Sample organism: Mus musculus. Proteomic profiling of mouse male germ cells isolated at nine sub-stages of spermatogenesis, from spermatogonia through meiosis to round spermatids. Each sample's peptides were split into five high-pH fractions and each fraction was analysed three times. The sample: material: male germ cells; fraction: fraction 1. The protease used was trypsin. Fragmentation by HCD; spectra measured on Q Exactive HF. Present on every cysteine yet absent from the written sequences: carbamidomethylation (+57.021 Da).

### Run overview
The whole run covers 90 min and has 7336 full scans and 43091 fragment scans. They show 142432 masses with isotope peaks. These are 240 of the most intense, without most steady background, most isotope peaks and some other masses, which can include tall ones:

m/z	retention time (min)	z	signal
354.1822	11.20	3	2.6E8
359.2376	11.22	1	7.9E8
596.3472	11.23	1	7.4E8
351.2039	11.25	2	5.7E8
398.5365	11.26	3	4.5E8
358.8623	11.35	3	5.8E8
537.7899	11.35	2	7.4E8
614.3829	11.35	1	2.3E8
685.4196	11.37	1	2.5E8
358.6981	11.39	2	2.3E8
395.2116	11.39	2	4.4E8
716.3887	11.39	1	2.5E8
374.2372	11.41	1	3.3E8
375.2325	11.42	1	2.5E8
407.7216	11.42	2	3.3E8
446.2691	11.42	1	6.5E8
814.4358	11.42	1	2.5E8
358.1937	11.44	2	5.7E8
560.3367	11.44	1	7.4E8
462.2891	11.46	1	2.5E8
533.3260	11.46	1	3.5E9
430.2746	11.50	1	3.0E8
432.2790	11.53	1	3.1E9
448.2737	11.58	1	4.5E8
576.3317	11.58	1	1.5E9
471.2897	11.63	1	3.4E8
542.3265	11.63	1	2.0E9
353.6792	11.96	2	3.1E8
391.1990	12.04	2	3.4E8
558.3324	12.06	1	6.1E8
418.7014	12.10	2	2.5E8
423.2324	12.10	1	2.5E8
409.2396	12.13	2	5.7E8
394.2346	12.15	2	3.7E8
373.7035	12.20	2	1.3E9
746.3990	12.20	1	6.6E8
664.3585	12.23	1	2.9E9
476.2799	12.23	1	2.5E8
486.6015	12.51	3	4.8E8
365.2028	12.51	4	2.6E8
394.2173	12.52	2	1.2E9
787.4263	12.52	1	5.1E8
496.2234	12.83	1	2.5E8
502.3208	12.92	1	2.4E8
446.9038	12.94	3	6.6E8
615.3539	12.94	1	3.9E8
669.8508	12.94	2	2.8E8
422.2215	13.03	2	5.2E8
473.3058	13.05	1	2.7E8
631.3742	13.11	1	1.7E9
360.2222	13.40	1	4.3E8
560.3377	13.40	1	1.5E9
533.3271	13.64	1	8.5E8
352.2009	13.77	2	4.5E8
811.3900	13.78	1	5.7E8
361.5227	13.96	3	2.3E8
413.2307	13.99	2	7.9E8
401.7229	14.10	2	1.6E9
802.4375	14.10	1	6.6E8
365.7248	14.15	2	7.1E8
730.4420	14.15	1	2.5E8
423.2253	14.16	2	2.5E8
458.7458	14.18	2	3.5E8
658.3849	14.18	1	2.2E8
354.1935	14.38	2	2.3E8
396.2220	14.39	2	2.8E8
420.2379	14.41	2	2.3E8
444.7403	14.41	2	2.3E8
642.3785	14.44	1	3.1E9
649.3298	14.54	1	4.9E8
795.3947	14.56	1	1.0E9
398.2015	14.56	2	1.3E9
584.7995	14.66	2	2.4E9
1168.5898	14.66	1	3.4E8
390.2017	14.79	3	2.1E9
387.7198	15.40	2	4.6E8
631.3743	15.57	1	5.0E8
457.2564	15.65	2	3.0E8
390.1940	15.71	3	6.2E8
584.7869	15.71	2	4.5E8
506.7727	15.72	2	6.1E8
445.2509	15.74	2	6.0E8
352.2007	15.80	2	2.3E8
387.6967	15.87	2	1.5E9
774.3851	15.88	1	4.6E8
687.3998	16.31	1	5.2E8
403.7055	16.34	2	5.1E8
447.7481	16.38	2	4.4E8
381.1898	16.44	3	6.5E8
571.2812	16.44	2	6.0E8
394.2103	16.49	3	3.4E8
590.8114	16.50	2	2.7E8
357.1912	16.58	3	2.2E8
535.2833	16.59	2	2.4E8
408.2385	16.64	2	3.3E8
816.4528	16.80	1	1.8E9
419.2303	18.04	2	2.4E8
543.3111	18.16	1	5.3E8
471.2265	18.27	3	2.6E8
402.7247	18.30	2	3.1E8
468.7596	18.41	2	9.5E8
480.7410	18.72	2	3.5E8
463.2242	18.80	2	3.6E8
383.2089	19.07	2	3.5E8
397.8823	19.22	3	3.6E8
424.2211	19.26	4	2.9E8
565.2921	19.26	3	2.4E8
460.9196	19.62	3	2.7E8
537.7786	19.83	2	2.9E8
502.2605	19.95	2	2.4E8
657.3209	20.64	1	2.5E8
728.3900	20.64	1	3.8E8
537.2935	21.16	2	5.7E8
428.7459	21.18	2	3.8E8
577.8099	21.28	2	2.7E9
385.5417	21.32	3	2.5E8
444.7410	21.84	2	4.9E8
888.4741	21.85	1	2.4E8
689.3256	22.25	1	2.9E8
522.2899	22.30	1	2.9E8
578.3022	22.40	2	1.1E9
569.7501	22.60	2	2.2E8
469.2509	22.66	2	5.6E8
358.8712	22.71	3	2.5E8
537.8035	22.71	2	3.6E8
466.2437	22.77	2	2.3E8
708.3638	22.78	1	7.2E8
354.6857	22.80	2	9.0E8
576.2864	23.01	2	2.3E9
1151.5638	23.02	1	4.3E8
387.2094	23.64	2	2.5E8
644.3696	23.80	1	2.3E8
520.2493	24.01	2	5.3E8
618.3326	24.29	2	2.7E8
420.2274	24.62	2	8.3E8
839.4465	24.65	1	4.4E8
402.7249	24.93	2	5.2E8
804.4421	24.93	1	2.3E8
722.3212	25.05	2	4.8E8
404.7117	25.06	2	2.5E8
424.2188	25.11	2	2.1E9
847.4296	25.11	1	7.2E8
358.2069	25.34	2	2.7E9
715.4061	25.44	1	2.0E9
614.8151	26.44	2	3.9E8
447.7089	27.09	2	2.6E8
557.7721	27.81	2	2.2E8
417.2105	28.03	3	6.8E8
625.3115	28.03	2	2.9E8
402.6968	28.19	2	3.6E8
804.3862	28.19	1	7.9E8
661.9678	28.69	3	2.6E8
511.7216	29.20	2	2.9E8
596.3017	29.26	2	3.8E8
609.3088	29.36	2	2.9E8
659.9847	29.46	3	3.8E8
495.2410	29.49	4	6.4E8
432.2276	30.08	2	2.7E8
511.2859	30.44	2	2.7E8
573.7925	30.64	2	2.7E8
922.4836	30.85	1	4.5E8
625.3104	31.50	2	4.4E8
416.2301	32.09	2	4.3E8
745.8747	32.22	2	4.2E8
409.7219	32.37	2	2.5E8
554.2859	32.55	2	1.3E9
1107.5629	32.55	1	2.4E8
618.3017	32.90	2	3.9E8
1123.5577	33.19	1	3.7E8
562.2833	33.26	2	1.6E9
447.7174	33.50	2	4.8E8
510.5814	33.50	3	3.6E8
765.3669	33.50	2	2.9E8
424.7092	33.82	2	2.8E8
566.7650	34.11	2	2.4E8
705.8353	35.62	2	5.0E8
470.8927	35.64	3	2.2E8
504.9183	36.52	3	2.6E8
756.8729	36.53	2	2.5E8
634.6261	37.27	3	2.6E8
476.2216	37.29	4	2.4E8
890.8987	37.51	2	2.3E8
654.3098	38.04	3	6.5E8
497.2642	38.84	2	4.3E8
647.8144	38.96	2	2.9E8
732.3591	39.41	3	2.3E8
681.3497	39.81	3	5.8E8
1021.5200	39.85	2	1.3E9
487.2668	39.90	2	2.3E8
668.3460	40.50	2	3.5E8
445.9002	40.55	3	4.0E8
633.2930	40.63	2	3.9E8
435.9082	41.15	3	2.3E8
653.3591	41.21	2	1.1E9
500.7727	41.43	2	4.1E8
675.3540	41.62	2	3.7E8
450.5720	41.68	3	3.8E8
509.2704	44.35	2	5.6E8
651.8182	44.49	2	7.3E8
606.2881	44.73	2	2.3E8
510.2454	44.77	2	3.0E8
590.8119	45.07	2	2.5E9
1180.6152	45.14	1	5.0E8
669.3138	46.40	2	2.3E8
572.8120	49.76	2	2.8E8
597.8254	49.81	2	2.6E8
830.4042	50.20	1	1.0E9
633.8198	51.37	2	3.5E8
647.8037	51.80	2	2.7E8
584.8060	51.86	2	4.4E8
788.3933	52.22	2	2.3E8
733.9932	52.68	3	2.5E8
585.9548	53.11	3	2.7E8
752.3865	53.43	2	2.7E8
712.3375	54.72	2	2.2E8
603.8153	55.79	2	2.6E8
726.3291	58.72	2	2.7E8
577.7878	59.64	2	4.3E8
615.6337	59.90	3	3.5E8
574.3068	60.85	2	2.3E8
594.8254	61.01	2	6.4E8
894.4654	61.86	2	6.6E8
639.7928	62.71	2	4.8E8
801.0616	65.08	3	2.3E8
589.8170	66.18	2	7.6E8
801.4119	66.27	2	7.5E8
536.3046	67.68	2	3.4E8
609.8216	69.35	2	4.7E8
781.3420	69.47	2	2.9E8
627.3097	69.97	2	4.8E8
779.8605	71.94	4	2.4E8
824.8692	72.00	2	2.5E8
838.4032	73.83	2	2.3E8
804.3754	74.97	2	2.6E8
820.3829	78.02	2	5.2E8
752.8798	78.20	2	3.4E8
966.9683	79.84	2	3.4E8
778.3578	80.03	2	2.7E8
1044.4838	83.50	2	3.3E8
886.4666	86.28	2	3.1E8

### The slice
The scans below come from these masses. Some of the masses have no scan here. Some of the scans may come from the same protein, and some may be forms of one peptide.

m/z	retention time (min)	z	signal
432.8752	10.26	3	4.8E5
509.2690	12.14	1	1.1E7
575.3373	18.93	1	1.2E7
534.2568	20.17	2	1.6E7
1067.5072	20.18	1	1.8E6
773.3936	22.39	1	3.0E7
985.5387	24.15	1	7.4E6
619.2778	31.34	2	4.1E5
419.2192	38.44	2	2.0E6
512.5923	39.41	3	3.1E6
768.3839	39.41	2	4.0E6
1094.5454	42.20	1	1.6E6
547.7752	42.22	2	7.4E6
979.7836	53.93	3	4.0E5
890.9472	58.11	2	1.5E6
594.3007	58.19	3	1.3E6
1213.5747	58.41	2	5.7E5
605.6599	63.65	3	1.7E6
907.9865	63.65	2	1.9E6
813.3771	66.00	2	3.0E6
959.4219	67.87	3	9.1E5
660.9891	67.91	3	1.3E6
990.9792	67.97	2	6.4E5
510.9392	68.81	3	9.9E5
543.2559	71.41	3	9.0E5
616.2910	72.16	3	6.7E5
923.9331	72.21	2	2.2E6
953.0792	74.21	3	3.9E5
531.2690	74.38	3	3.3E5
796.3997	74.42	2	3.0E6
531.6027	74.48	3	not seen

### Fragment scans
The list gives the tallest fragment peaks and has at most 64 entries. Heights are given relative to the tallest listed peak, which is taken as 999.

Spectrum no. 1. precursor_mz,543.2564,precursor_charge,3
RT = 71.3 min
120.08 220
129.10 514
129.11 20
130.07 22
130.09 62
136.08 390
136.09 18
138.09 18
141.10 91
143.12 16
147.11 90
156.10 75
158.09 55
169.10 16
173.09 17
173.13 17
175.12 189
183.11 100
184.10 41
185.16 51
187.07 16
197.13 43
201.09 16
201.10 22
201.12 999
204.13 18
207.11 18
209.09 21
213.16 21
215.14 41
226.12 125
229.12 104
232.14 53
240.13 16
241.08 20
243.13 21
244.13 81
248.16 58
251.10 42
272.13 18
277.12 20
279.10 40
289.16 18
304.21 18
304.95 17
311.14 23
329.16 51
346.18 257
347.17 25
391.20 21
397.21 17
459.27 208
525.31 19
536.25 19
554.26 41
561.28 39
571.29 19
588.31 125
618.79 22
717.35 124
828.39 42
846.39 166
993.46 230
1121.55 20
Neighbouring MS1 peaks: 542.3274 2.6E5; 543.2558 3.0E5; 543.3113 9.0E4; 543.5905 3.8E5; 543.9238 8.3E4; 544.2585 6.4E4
Annotation:
ion	m/z
a2	201.12
imm Y	136.08
y3	346.18
y8	993.46
imm F	120.08
y4	459.27
y1	175.12
y7	846.39
y5	588.31
y6	717.35
b2	229.12
int DK	244.13
y1-NH3	158.09
y3-NH3	329.16
int YD-CO	251.10
y7-H2O	828.39
int EL-CO	215.14
int YDKF	554.26
int YD	279.10
y9++	561.28
y10++	618.79
int DKF	391.20
int EL	243.13
imm R	129.11
int FE	277.12
y9	1121.55
y2	289.16
y2-NH3	272.13
Ranking:
#1 DLYDKFEEELGNR [near certain]

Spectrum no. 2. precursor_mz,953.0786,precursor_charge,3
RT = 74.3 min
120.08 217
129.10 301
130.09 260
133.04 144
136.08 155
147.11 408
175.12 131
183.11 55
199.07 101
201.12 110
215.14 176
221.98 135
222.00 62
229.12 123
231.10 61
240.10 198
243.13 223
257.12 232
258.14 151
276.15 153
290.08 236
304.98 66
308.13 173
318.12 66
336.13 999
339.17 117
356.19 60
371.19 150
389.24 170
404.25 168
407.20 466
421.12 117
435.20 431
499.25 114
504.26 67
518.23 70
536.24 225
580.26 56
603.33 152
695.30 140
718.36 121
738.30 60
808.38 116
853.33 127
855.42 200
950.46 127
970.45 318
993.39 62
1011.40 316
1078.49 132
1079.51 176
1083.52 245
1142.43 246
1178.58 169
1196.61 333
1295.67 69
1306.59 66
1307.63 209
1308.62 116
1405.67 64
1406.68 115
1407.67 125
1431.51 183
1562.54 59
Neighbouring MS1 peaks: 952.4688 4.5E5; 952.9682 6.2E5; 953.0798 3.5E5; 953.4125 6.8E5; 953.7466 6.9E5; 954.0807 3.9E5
Annotation:
ion	m/z
b3	336.13
a4	407.20
b4	435.20
y1	147.11
y10	1196.61
y8	970.45
b10	1011.40
y1-H2O	129.10
y1-NH3	130.09
b11	1142.43
y9	1083.52
int CE	290.08
b5	536.24
int LE	243.13
y7	855.42
b13	1431.51
int LE-CO	215.14
a3	308.13
y3	389.24
y2	276.15
y5	603.33
y2-H2O	258.14
imm C(cam)	133.04
b8	853.33
int ID	229.12
y6	718.36
int MCE	421.12
int VT	201.12
b2	199.07
b5-H2O	518.23
y11	1295.67
y4	504.26
b3-H2O	318.12
b10-H2O	993.39
b7	738.30
b14	1562.54
int VT-H2O	183.11
Ranking:
#1 [Gln->pyro-Glu]-QSHVTSDDTGMCEMVLIDHDVDLEK [near certain]

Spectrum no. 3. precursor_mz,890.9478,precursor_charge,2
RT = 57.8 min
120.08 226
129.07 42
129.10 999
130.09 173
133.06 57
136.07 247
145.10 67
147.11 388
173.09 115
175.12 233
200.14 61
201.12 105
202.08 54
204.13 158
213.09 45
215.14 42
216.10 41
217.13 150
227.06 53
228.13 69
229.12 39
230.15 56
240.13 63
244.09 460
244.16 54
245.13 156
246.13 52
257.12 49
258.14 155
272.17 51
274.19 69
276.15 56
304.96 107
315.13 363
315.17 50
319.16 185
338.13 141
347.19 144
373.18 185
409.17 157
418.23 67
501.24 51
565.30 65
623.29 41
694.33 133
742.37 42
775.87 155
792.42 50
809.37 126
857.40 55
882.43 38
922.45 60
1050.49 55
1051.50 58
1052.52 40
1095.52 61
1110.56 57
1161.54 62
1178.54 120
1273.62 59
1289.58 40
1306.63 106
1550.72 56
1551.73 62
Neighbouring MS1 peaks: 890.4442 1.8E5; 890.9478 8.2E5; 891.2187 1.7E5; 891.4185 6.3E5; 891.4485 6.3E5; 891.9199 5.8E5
Annotation:
ion	m/z
y1-H2O	129.10
y1	147.11
imm F	120.08
int PFQ	373.18
y1-NH3	130.09
y2-H2O	258.14
y13++	775.87
y3	347.19
y6	694.33
y7	809.37
y10	1178.54
y11	1306.63
y13 isotope	1551.73
y10-NH3	1161.54
y8	922.45
y9 isotope	1051.50
y2	276.15
b2	230.15
y13	1550.72
y9	1050.49
int PFQQ	501.24
y5	623.29
y11-NH3	1289.58
Ranking:
#1 TKPFQQQLDAFEAEK isolated at M+1 [near certain]

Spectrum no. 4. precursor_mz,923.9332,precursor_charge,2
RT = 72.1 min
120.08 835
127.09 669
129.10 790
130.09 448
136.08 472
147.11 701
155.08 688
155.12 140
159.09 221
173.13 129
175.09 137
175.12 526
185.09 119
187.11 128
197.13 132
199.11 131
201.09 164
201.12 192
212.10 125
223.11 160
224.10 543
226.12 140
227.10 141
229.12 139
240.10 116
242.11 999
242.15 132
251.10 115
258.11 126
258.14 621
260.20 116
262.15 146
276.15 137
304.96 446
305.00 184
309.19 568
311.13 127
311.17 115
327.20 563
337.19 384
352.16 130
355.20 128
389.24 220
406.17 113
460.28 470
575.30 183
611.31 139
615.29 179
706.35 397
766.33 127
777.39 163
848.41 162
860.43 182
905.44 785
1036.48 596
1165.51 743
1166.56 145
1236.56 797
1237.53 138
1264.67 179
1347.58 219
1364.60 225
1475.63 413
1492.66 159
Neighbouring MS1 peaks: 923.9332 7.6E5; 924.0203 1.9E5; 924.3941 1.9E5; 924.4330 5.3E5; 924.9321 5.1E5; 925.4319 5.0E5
Annotation:
ion	m/z
b3	242.11
y12	1236.56
y1-H2O	129.10
y9	905.44
y11	1165.51
y1	147.11
b2	155.08
a2	127.09
y2-H2O	258.14
y10	1036.48
a4	327.20
b3-H2O	224.10
y4	460.28
y1-NH3	130.09
y14-NH3	1475.63
y6	706.35
b4-H2O	337.19
y13	1364.60
y3	389.24
y13-NH3	1347.58
int SI	201.12
y5	575.30
int AE	201.09
y7	777.39
y8	848.41
y14	1492.66
b6	611.31
y2	276.15
int SI-CO	173.13
b4	355.20
int PS	185.09
Ranking:
#1 GPSIQQAEMGAAMDALEK [near certain]

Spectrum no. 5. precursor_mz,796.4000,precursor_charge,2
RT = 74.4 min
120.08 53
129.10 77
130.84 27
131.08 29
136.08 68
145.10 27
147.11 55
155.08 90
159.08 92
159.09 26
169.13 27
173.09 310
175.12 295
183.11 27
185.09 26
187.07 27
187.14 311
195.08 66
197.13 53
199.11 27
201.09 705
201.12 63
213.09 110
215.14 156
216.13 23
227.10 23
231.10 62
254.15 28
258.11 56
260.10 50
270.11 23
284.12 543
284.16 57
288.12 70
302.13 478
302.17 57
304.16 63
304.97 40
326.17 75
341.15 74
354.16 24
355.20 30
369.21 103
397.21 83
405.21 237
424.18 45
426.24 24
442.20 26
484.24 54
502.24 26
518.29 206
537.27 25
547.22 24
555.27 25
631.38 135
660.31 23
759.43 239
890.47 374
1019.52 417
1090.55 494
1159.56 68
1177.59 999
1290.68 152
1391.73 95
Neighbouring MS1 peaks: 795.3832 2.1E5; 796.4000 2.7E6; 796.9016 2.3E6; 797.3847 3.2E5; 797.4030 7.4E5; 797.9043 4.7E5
Annotation:
ion	m/z
y10	1177.59
b2	201.09
b3-H2O	284.12
y9	1090.55
b3	302.13
y8	1019.52
y7	890.47
int TL-CO	187.14
a2	173.09
y1	175.12
y6	759.43
y3	405.21
y4	518.29
int TL	215.14
y11	1290.68
y5	631.38
int ET-H2O	213.09
y12	1391.73
int SA	159.08
b4-H2O	397.21
int SAE	288.12
y2	304.16
int LS	201.12
int ET	231.10
int TLS-H2O	284.16
int TLS	302.17
b5-H2O	484.24
int TL-H2O	197.13
int MQ	260.10
int SA-CO	131.08
int LS-H2O	183.11
b6-H2O	555.27
y9-NH3++	537.27
int SAE-H2O	270.11
Ranking:
#1 AETLSAEMQILTER [near certain]

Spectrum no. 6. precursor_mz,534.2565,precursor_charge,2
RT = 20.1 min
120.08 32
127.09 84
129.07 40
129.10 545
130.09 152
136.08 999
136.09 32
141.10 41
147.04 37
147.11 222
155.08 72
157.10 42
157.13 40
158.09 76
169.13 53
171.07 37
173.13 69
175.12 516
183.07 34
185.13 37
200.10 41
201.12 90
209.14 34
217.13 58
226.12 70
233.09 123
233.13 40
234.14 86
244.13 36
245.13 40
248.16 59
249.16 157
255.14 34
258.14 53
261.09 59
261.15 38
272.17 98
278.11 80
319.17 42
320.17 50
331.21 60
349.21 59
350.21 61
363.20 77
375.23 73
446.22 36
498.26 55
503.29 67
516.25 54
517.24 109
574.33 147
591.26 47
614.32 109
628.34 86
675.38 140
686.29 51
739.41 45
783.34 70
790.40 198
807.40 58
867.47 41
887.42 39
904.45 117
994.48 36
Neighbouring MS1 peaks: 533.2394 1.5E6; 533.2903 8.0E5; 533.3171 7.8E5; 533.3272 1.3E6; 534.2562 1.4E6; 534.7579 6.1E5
Annotation:
ion	m/z
imm Y	136.08
y1	175.12
y7	790.40
y5	574.33
y6	675.38
y8	904.45
b2	278.11
y1-NH3	158.09
y3	375.23
y4	503.29
b2-NH3	261.09
y8-NH3	887.42
Ranking:
#1 YNDTAQSLR [near certain]

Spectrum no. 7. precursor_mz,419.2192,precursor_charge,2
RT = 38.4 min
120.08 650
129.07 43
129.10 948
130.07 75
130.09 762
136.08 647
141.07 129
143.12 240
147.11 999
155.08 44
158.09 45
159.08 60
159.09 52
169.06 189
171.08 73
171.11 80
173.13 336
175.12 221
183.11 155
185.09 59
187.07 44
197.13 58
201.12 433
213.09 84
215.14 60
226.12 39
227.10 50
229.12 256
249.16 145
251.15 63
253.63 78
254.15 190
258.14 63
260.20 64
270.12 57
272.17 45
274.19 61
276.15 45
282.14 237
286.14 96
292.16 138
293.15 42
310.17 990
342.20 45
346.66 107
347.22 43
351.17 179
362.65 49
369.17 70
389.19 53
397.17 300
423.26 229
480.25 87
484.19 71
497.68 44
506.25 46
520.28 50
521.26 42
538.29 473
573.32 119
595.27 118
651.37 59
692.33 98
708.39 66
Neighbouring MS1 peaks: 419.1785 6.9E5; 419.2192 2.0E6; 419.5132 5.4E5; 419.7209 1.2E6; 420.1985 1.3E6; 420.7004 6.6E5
Annotation:
ion	m/z
y1	147.11
y2	310.17
y1-H2O	129.10
y1-NH3	130.09
imm Y	136.08
y4	538.29
int LD-CO	201.12
b4-H2O	397.17
int LD	229.12
int GL-CO	143.12
b3-H2O	282.14
y3	423.26
b2-H2O	169.06
y2-H2O	292.16
int GLD	286.14
int GL	171.11
y6	708.39
a2	159.08
y5	651.37
y4-H2O	520.28
int LDI	342.20
b2	187.07
y4-NH3	521.26
y2-NH3	293.15
Ranking:
#1 EGLDIYK [near certain]

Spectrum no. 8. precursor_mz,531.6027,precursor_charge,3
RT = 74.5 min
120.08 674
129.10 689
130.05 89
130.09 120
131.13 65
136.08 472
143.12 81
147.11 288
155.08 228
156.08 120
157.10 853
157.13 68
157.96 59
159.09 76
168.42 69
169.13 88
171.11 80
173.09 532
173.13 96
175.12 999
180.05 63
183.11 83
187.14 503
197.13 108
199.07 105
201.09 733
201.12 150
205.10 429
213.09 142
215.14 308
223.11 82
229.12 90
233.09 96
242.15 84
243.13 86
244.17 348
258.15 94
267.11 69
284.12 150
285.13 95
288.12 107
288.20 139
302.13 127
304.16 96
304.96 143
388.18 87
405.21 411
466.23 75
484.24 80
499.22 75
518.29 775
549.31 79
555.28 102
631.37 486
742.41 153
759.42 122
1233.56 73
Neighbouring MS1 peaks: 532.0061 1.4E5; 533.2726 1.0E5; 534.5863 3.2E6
Annotation:
ion	m/z
y1	175.12
y4	518.29
b2	201.09
a2	173.09
y5	631.37
y3	405.21
y6-NH3	742.41
b3-H2O	284.12
b3	302.13
y6	759.42
int SAE	288.12
b6-H2O	555.28
y2	304.16
y3-NH3	388.18
b5-H2O	484.24
Ranking:
#1 AETLSAEMQILTER isolated at M+1 [near certain]

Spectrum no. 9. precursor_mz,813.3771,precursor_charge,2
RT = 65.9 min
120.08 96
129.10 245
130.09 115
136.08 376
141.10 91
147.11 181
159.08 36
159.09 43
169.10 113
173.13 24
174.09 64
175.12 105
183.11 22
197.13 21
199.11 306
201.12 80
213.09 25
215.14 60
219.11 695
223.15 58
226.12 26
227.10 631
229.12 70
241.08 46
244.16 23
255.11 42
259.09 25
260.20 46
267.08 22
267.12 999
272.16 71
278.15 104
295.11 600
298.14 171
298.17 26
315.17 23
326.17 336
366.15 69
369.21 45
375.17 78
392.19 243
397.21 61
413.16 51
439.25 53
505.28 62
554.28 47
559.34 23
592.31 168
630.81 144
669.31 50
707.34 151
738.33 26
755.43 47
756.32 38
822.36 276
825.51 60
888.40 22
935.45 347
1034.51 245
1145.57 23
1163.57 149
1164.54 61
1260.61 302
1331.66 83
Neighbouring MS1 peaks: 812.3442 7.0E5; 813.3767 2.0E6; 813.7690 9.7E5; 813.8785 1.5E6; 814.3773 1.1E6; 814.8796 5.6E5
Annotation:
ion	m/z
a2	267.12
int PE	227.10
b2	295.11
imm Y	136.08
y8	935.45
int PEV	326.17
int PE-CO	199.11
y11	1260.61
y7	822.36
y9	1034.51
y1-H2O	129.10
y3	392.19
y1	147.11
int APE	298.14
y5	592.31
y6	707.34
y11++	630.81
y1-NH3	130.09
int AP	169.10
y2	278.15
int AP-CO	141.10
int SI	201.12
y3-NH3	375.17
int EV	229.12
b3	366.15
y4	505.28
int APEV	397.21
int PEVL	439.25
int PEVLDD	669.31
int PEVLD	554.28
int SI-CO	173.13
int SIN	315.17
int SI-H2O	183.11
Ranking:
#1 YMAPEVLDDSINMK [near certain]

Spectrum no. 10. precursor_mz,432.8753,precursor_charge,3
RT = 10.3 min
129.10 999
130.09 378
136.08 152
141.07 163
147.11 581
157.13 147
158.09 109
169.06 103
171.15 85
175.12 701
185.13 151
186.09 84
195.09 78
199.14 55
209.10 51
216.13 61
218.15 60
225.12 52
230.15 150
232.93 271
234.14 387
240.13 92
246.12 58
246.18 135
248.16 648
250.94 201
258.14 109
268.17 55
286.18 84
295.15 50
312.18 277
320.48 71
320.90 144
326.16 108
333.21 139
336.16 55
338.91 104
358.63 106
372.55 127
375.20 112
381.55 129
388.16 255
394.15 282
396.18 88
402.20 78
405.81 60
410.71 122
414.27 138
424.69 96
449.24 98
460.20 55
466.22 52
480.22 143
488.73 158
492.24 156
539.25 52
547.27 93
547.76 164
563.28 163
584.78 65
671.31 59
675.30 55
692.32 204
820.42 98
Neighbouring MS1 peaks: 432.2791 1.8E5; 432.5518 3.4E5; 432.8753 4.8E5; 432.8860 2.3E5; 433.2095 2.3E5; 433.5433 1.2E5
Annotation:
ion	m/z
y1	175.12
y2	312.18
y5	692.32
y8-NH3++	547.76
y4	563.28
y7++	492.24
imm Y	136.08
y6++	410.71
a2	158.09
b2-NH3	169.06
y3	449.24
y6	820.42
y8-H2O++	547.27
b2	186.09
y6-NH3++	402.20
y5-NH3	675.30
y3++	225.12
y2-NH3	295.15
Ranking:
#1 ANQYKENHHR [near certain]

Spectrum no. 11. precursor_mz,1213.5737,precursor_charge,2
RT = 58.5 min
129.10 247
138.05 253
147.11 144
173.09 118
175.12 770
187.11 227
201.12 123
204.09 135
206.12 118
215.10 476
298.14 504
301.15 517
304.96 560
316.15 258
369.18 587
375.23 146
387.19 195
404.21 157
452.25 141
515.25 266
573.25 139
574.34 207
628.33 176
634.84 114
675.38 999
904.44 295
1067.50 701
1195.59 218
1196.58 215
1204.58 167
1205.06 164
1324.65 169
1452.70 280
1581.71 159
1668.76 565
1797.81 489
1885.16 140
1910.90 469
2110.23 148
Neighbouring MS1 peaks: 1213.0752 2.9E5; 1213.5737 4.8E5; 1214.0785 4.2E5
Annotation:
ion	m/z
y6	675.38
y1	175.12
y9	1067.50
b4-H2O	369.18
y14	1668.76
int TAQ	301.15
b3-H2O	298.14
y15	1797.81
b2	215.10
y16	1910.90
y8	904.44
y12	1452.70
b5	515.25
b3	316.15
a2	187.11
y10	1195.59
y5	574.34
b4	387.19
b6	628.33
y11	1324.65
parent-NH3++	1204.58
y3	375.23
int TA	173.09
Ranking:
#1 DVTAQLESEQEKYNDTAQSLR isolated at M+1 [near certain]

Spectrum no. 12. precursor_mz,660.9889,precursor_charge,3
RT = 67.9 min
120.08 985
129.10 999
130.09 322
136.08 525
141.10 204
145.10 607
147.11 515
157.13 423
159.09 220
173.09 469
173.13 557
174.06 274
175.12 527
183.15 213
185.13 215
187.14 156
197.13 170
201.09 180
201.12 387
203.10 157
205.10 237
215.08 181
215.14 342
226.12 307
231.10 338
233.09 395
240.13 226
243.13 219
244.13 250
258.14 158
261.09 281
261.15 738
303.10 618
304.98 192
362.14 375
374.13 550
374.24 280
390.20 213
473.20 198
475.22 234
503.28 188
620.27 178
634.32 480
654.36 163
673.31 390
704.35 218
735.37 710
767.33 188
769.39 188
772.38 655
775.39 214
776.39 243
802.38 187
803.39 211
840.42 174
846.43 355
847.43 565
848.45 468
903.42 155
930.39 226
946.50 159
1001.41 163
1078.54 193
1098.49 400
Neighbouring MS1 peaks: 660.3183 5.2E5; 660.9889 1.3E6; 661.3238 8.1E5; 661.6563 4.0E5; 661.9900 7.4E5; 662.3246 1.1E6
Annotation:
ion	m/z
y1-H2O	129.10
y2	261.15
y6	735.37
b7	772.38
a2	145.10
y1	147.11
y5	634.32
b2	173.09
y7	848.45
b6	673.31
int MTE	362.14
y1-NH3	130.09
y3	374.24
y2-NH3	244.13
int MTEL	475.22
y9	1078.54
y4	503.28
y14++	840.42
b8	903.42
Ranking:
#1 TAEKENVMTELTMEINK [near certain]

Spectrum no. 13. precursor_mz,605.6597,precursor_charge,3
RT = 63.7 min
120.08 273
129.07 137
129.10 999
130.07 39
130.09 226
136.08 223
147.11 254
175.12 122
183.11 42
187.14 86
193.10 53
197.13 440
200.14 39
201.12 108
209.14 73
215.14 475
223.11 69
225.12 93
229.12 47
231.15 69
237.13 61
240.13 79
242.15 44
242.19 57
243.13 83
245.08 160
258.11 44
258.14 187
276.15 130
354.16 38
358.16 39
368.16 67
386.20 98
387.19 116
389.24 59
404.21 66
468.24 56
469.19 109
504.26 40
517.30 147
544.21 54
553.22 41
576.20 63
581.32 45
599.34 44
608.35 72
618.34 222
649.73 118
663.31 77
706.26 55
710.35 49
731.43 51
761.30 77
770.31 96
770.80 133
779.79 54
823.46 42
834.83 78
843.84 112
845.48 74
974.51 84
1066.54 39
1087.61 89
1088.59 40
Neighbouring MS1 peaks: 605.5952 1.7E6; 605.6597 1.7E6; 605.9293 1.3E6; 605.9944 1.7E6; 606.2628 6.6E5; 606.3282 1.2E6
Annotation:
ion	m/z
y1-H2O	129.10
a2	215.14
y1	147.11
y1-NH3	130.09
y5	618.34
y2-H2O	258.14
y4	517.30
y2	276.15
y3-NH3	387.19
b4-H2O	469.19
y3-H2O	386.20
b2-H2O	225.12
y9	1087.61
y8	974.51
b2	243.13
y7	845.48
y10++	608.35
y3	404.21
y6	731.43
y10-H2O++	599.34
b7-H2O	823.46
b9-H2O	1066.54
int IED	358.16
b3-H2O	354.16
Ranking:
#1 EIEDLKLENLTLQEK [near certain]

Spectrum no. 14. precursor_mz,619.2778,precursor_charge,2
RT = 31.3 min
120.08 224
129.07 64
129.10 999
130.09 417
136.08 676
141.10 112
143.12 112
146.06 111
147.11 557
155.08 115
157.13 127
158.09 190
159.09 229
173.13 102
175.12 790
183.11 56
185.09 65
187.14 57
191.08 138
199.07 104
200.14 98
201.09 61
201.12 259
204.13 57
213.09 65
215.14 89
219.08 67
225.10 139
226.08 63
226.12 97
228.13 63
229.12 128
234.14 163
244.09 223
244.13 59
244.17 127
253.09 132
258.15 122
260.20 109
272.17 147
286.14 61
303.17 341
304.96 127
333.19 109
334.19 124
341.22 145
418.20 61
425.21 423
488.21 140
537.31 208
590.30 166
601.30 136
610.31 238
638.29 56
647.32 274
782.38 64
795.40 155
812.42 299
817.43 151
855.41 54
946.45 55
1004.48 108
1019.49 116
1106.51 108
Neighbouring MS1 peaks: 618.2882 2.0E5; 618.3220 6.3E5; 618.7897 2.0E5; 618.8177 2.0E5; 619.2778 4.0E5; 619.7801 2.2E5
Annotation:
ion	m/z
y1-H2O	129.10
y1	147.11
y1-NH3	130.09
y6	647.32
y5	590.30
y8	817.43
a2	191.08
y10	1019.49
y11	1106.51
b2	219.08
Ranking:
#1 MSSDGLGPCSVK [near certain]

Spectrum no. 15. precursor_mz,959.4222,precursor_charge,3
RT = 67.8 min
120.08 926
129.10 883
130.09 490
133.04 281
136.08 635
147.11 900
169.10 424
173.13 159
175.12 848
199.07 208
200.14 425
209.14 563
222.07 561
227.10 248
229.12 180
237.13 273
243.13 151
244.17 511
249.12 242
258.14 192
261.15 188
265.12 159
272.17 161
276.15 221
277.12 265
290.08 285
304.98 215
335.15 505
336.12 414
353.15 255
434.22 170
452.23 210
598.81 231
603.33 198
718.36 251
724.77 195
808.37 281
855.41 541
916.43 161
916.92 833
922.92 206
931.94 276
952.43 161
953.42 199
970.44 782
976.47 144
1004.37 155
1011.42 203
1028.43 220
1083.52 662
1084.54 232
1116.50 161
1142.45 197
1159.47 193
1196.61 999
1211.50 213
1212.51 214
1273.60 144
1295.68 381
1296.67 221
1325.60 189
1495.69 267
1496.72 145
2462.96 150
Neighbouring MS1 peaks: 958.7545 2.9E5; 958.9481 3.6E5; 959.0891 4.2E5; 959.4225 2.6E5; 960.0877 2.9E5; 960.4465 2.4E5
Annotation:
ion	m/z
y10	1196.61
y1	147.11
y1-H2O	129.10
y8	970.44
y9	1083.52
int HV-CO	209.14
y7	855.41
b3-H2O	335.15
y1-NH3	130.09
b3-NH3	336.12
y11	1295.68
int CE	290.08
imm C(cam)	133.04
int HV	237.13
b3	353.15
y6	718.36
y10++	598.81
y2	276.15
b10	1028.43
b4	452.23
b2-NH3	199.07
y8-NH3	953.42
y5	603.33
b13++	724.77
b11	1159.47
y2-H2O	258.14
int ID	229.12
b4-H2O	434.22
y16++	952.43
int LE	243.13
Ranking:
#1 QSHVTSDDTGMCEMVLIDHDVDLEK isolated at M+2 [near certain]

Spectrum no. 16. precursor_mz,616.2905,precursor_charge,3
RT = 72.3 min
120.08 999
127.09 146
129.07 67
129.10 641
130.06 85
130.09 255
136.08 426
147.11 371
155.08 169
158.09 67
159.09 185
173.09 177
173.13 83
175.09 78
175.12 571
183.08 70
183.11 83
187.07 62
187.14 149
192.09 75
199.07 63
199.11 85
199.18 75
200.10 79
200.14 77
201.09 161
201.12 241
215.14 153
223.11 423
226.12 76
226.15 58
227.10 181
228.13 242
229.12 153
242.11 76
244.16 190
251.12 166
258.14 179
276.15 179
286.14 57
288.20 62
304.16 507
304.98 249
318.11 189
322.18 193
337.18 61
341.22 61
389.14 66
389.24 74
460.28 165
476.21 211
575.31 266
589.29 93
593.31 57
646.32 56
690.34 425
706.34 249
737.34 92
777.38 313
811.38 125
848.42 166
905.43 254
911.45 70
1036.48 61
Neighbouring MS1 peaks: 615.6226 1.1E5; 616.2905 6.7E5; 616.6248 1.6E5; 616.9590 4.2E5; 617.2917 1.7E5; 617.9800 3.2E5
Same neutral mass as scan 4, in a different charge state and at about the same time. Shared peaks include that scan's y3, y4, y5, y6, y7, y8, y9 and y10.
Annotation:
ion	m/z
y1-H2O	129.10
y1	147.11
y7	777.38
y5	575.31
y1-NH3	130.09
y9	905.43
y6	706.34
int EMG	318.11
y2	276.15
y2-H2O	258.14
b2	155.08
y8	848.42
y4	460.28
a2	127.09
int GAA	200.10
b3	242.11
y3	389.24
y10	1036.48
b4-H2O	337.18
b6-H2O	593.31
Ranking:
#1 GPSIQQAEMGAAMDALEK [near certain]

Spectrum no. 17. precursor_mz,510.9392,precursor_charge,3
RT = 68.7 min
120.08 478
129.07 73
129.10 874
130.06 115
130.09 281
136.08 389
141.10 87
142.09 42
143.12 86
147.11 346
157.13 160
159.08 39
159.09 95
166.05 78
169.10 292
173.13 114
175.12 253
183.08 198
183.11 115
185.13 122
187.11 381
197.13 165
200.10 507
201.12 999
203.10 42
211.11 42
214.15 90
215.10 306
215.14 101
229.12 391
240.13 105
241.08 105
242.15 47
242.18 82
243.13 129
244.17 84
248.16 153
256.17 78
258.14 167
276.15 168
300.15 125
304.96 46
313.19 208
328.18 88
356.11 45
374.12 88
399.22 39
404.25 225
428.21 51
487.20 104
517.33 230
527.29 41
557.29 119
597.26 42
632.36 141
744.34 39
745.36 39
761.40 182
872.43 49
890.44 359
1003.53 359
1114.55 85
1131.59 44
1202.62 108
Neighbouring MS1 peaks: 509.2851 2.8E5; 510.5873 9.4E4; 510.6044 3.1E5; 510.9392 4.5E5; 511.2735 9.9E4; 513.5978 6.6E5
Annotation:
ion	m/z
y1-H2O	129.10
a2	187.11
y7	890.44
y8	1003.53
y1	147.11
b2	215.10
y1-NH3	130.09
y4	517.33
y3	404.25
int IAQ	313.19
y6	761.40
y2	276.15
y2-H2O	258.14
y5	632.36
int DIA	300.15
y9-H2O++	557.29
y10	1202.62
int LEED	487.20
int EED	374.12
b3	328.18
y9-NH3	1114.55
int DIAQ	428.21
y7-H2O	872.43
int EED-H2O	356.11
y9	1131.59
b5	527.29
b4	399.22
Ranking:
#1 VDIAQLEEDLKEK isolated at M+1 [near certain]

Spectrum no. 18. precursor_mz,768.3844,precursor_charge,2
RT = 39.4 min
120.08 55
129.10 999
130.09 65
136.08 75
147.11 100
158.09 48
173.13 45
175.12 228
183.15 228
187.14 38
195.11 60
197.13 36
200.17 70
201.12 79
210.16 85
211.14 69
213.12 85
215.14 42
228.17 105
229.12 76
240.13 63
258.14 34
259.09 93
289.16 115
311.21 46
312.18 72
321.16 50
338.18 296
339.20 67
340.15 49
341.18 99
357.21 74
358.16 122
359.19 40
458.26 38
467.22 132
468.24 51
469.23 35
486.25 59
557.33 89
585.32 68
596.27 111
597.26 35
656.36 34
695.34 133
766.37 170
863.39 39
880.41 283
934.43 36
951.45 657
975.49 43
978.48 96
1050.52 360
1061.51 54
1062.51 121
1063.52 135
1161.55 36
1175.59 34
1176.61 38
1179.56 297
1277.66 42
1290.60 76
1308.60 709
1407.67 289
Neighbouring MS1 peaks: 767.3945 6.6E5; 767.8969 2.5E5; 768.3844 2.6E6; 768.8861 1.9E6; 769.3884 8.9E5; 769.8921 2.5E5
Annotation:
ion	m/z
y11	1308.60
y8	951.45
y9	1050.52
y10	1179.56
y2	338.18
y12	1407.67
y7	880.41
y1	175.12
y6	766.37
y5	695.34
y3	467.22
int VEE	358.16
y4	596.27
b2	228.17
int EE	259.09
a5	557.33
b2-H2O	210.16
int VE-CO	201.12
y11-H2O	1290.60
int VE	229.12
imm Y	136.08
b3	357.21
a2	200.17
b2-NH3	211.14
b5	585.32
b3-H2O	339.20
b4	486.25
y2-NH3	321.16
int VEE-H2O	340.15
y1-NH3	158.09
y7-NH3	863.39
a4	458.26
y8-NH3	934.43
y10-H2O	1161.55
b4-NH3	469.23
b6	656.36
Ranking:
#1 KVEEVANAVEEYR [near certain]

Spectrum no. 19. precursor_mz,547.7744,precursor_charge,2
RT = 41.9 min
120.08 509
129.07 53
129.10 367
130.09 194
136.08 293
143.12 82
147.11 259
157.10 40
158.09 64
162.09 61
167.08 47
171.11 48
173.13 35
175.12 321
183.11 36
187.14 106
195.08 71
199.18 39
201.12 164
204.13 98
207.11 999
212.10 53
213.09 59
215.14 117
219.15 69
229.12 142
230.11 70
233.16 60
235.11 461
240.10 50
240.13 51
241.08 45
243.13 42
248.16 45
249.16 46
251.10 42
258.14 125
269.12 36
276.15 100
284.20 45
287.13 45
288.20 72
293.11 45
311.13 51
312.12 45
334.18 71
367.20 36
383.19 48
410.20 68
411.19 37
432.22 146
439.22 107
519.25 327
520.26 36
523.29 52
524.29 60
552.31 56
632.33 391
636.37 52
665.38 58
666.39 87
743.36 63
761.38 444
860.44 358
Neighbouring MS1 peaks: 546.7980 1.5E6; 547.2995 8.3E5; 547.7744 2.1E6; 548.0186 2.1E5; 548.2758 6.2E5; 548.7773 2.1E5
Annotation:
ion	m/z
a2	207.11
imm F	120.08
b2	235.11
y7	761.38
y6	632.33
y8	860.44
y5	519.25
y1	175.12
int LS	201.12
y4	432.22
int VE	229.12
int LSG	258.14
int EL-CO	215.14
b3	334.18
y1-NH3	158.09
y7-H2O	743.36
int GA	129.07
int LSG-H2O	240.13
y2-NH3	287.13
int EL	243.13
int LS-H2O	183.11
int LS-CO	173.13
Ranking:
#1 SFVELSGAER [near certain]

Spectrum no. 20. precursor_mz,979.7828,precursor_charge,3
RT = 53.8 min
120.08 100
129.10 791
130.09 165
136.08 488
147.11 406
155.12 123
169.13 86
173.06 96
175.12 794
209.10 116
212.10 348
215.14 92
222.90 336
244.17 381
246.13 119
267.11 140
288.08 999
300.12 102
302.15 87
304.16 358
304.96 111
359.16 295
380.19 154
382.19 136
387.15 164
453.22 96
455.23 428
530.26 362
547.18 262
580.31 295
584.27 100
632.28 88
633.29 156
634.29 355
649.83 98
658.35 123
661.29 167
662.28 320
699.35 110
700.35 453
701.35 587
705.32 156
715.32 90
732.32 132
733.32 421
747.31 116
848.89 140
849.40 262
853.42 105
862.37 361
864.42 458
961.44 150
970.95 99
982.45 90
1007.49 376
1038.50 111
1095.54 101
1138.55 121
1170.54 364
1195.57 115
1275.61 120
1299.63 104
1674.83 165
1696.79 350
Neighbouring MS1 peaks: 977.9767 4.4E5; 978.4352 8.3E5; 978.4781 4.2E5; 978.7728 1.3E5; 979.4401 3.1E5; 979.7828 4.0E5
Annotation:
ion	m/z
b3	288.08
y1	175.12
imm Y	136.08
y8	1007.49
y9	1170.54
y4	530.26
y2	304.16
y14	1696.79
a4	359.16
b5	547.18
y14++ isotope	849.40
b4	387.15
int LHE	380.19
y14++	848.89
y5	658.35
y19++	1138.55
b7	747.31
y17++	1038.50
y10++	649.83
b2	173.06
Ranking:
#1 N[Deamidated]GDVCISILHEPGEDKYGYEKPEER isolated at M+2 [very likely]

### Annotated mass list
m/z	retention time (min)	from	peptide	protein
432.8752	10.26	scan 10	ANQYKENHHR	Cops7b
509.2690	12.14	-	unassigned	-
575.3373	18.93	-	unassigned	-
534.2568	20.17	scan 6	YNDTAQSLR	Hmmr
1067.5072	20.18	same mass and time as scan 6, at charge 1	YNDTAQSLR	Hmmr
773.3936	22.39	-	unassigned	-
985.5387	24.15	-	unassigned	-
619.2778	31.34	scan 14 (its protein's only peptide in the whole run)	MSSDGLGPCSVK	Foxm1 (rests on one peptide)
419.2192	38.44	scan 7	EGLDIYK	Picalm
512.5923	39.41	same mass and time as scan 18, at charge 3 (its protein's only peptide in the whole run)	KVEEVANAVEEYR	Nup62cl (rests on one peptide)
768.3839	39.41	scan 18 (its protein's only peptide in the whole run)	KVEEVANAVEEYR	Nup62cl (rests on one peptide)
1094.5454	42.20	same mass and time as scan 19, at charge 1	SFVELSGAER	Nup160
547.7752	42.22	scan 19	SFVELSGAER	Nup160
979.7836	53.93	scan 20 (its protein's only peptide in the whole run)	N[Deamidated]GDVCISILHEPGEDKYGYEKPEER isolated at M+2	Ube2g1 (rests on one peptide)
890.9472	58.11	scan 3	TKPFQQQLDAFEAEK isolated at M+1	Hmmr
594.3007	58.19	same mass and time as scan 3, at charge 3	TKPFQQQLDAFEAEK isolated at M+1	Hmmr
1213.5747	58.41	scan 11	DVTAQLESEQEKYNDTAQSLR isolated at M+1	Hmmr
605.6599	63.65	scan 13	EIEDLKLENLTLQEK	Hmmr
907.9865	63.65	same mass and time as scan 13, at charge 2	EIEDLKLENLTLQEK	Hmmr
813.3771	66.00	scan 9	YMAPEVLDDSINMK	Tgfbr1
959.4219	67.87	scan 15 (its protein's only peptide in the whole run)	QSHVTSDDTGMCEMVLIDHDVDLEK isolated at M+2	Mapkap1 (rests on one peptide)
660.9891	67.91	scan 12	TAEKENVMTELTMEINK	Hmmr
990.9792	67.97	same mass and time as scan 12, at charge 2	TAEKENVMTELTMEINK	Hmmr
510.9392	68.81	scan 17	VDIAQLEEDLKEK isolated at M+1	Hmmr
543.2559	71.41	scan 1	DLYDKFEEELGNR	Drosha
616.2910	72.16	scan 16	GPSIQQAEMGAAMDALEK	Drosha
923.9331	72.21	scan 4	GPSIQQAEMGAAMDALEK	Drosha
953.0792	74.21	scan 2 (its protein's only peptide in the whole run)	[Gln->pyro-Glu]-QSHVTSDDTGMCEMVLIDHDVDLEK	Mapkap1 (rests on one peptide)
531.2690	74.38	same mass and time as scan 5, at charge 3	AETLSAEMQILTER	Hmmr
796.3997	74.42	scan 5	AETLSAEMQILTER	Hmmr
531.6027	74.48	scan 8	AETLSAEMQILTER isolated at M+1	Hmmr

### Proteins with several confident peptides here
- Scans 1, 4 and 16: 2 peptides of Ribonuclease 3 (Drosha, Q5HZJ0). These scans cover residues 442-454 and 1313-1330 of its 1373 residues.
- Scans 3, 5, 6, 8, 11, 12, 13 and 17: 7 peptides of Hyaluronan mediated motility receptor (Hmmr, Q00547). These scans cover residues 253-265, 311-324, 445-453, 475-495, 553-567, 646-662 and 674-688 of its 794 residues.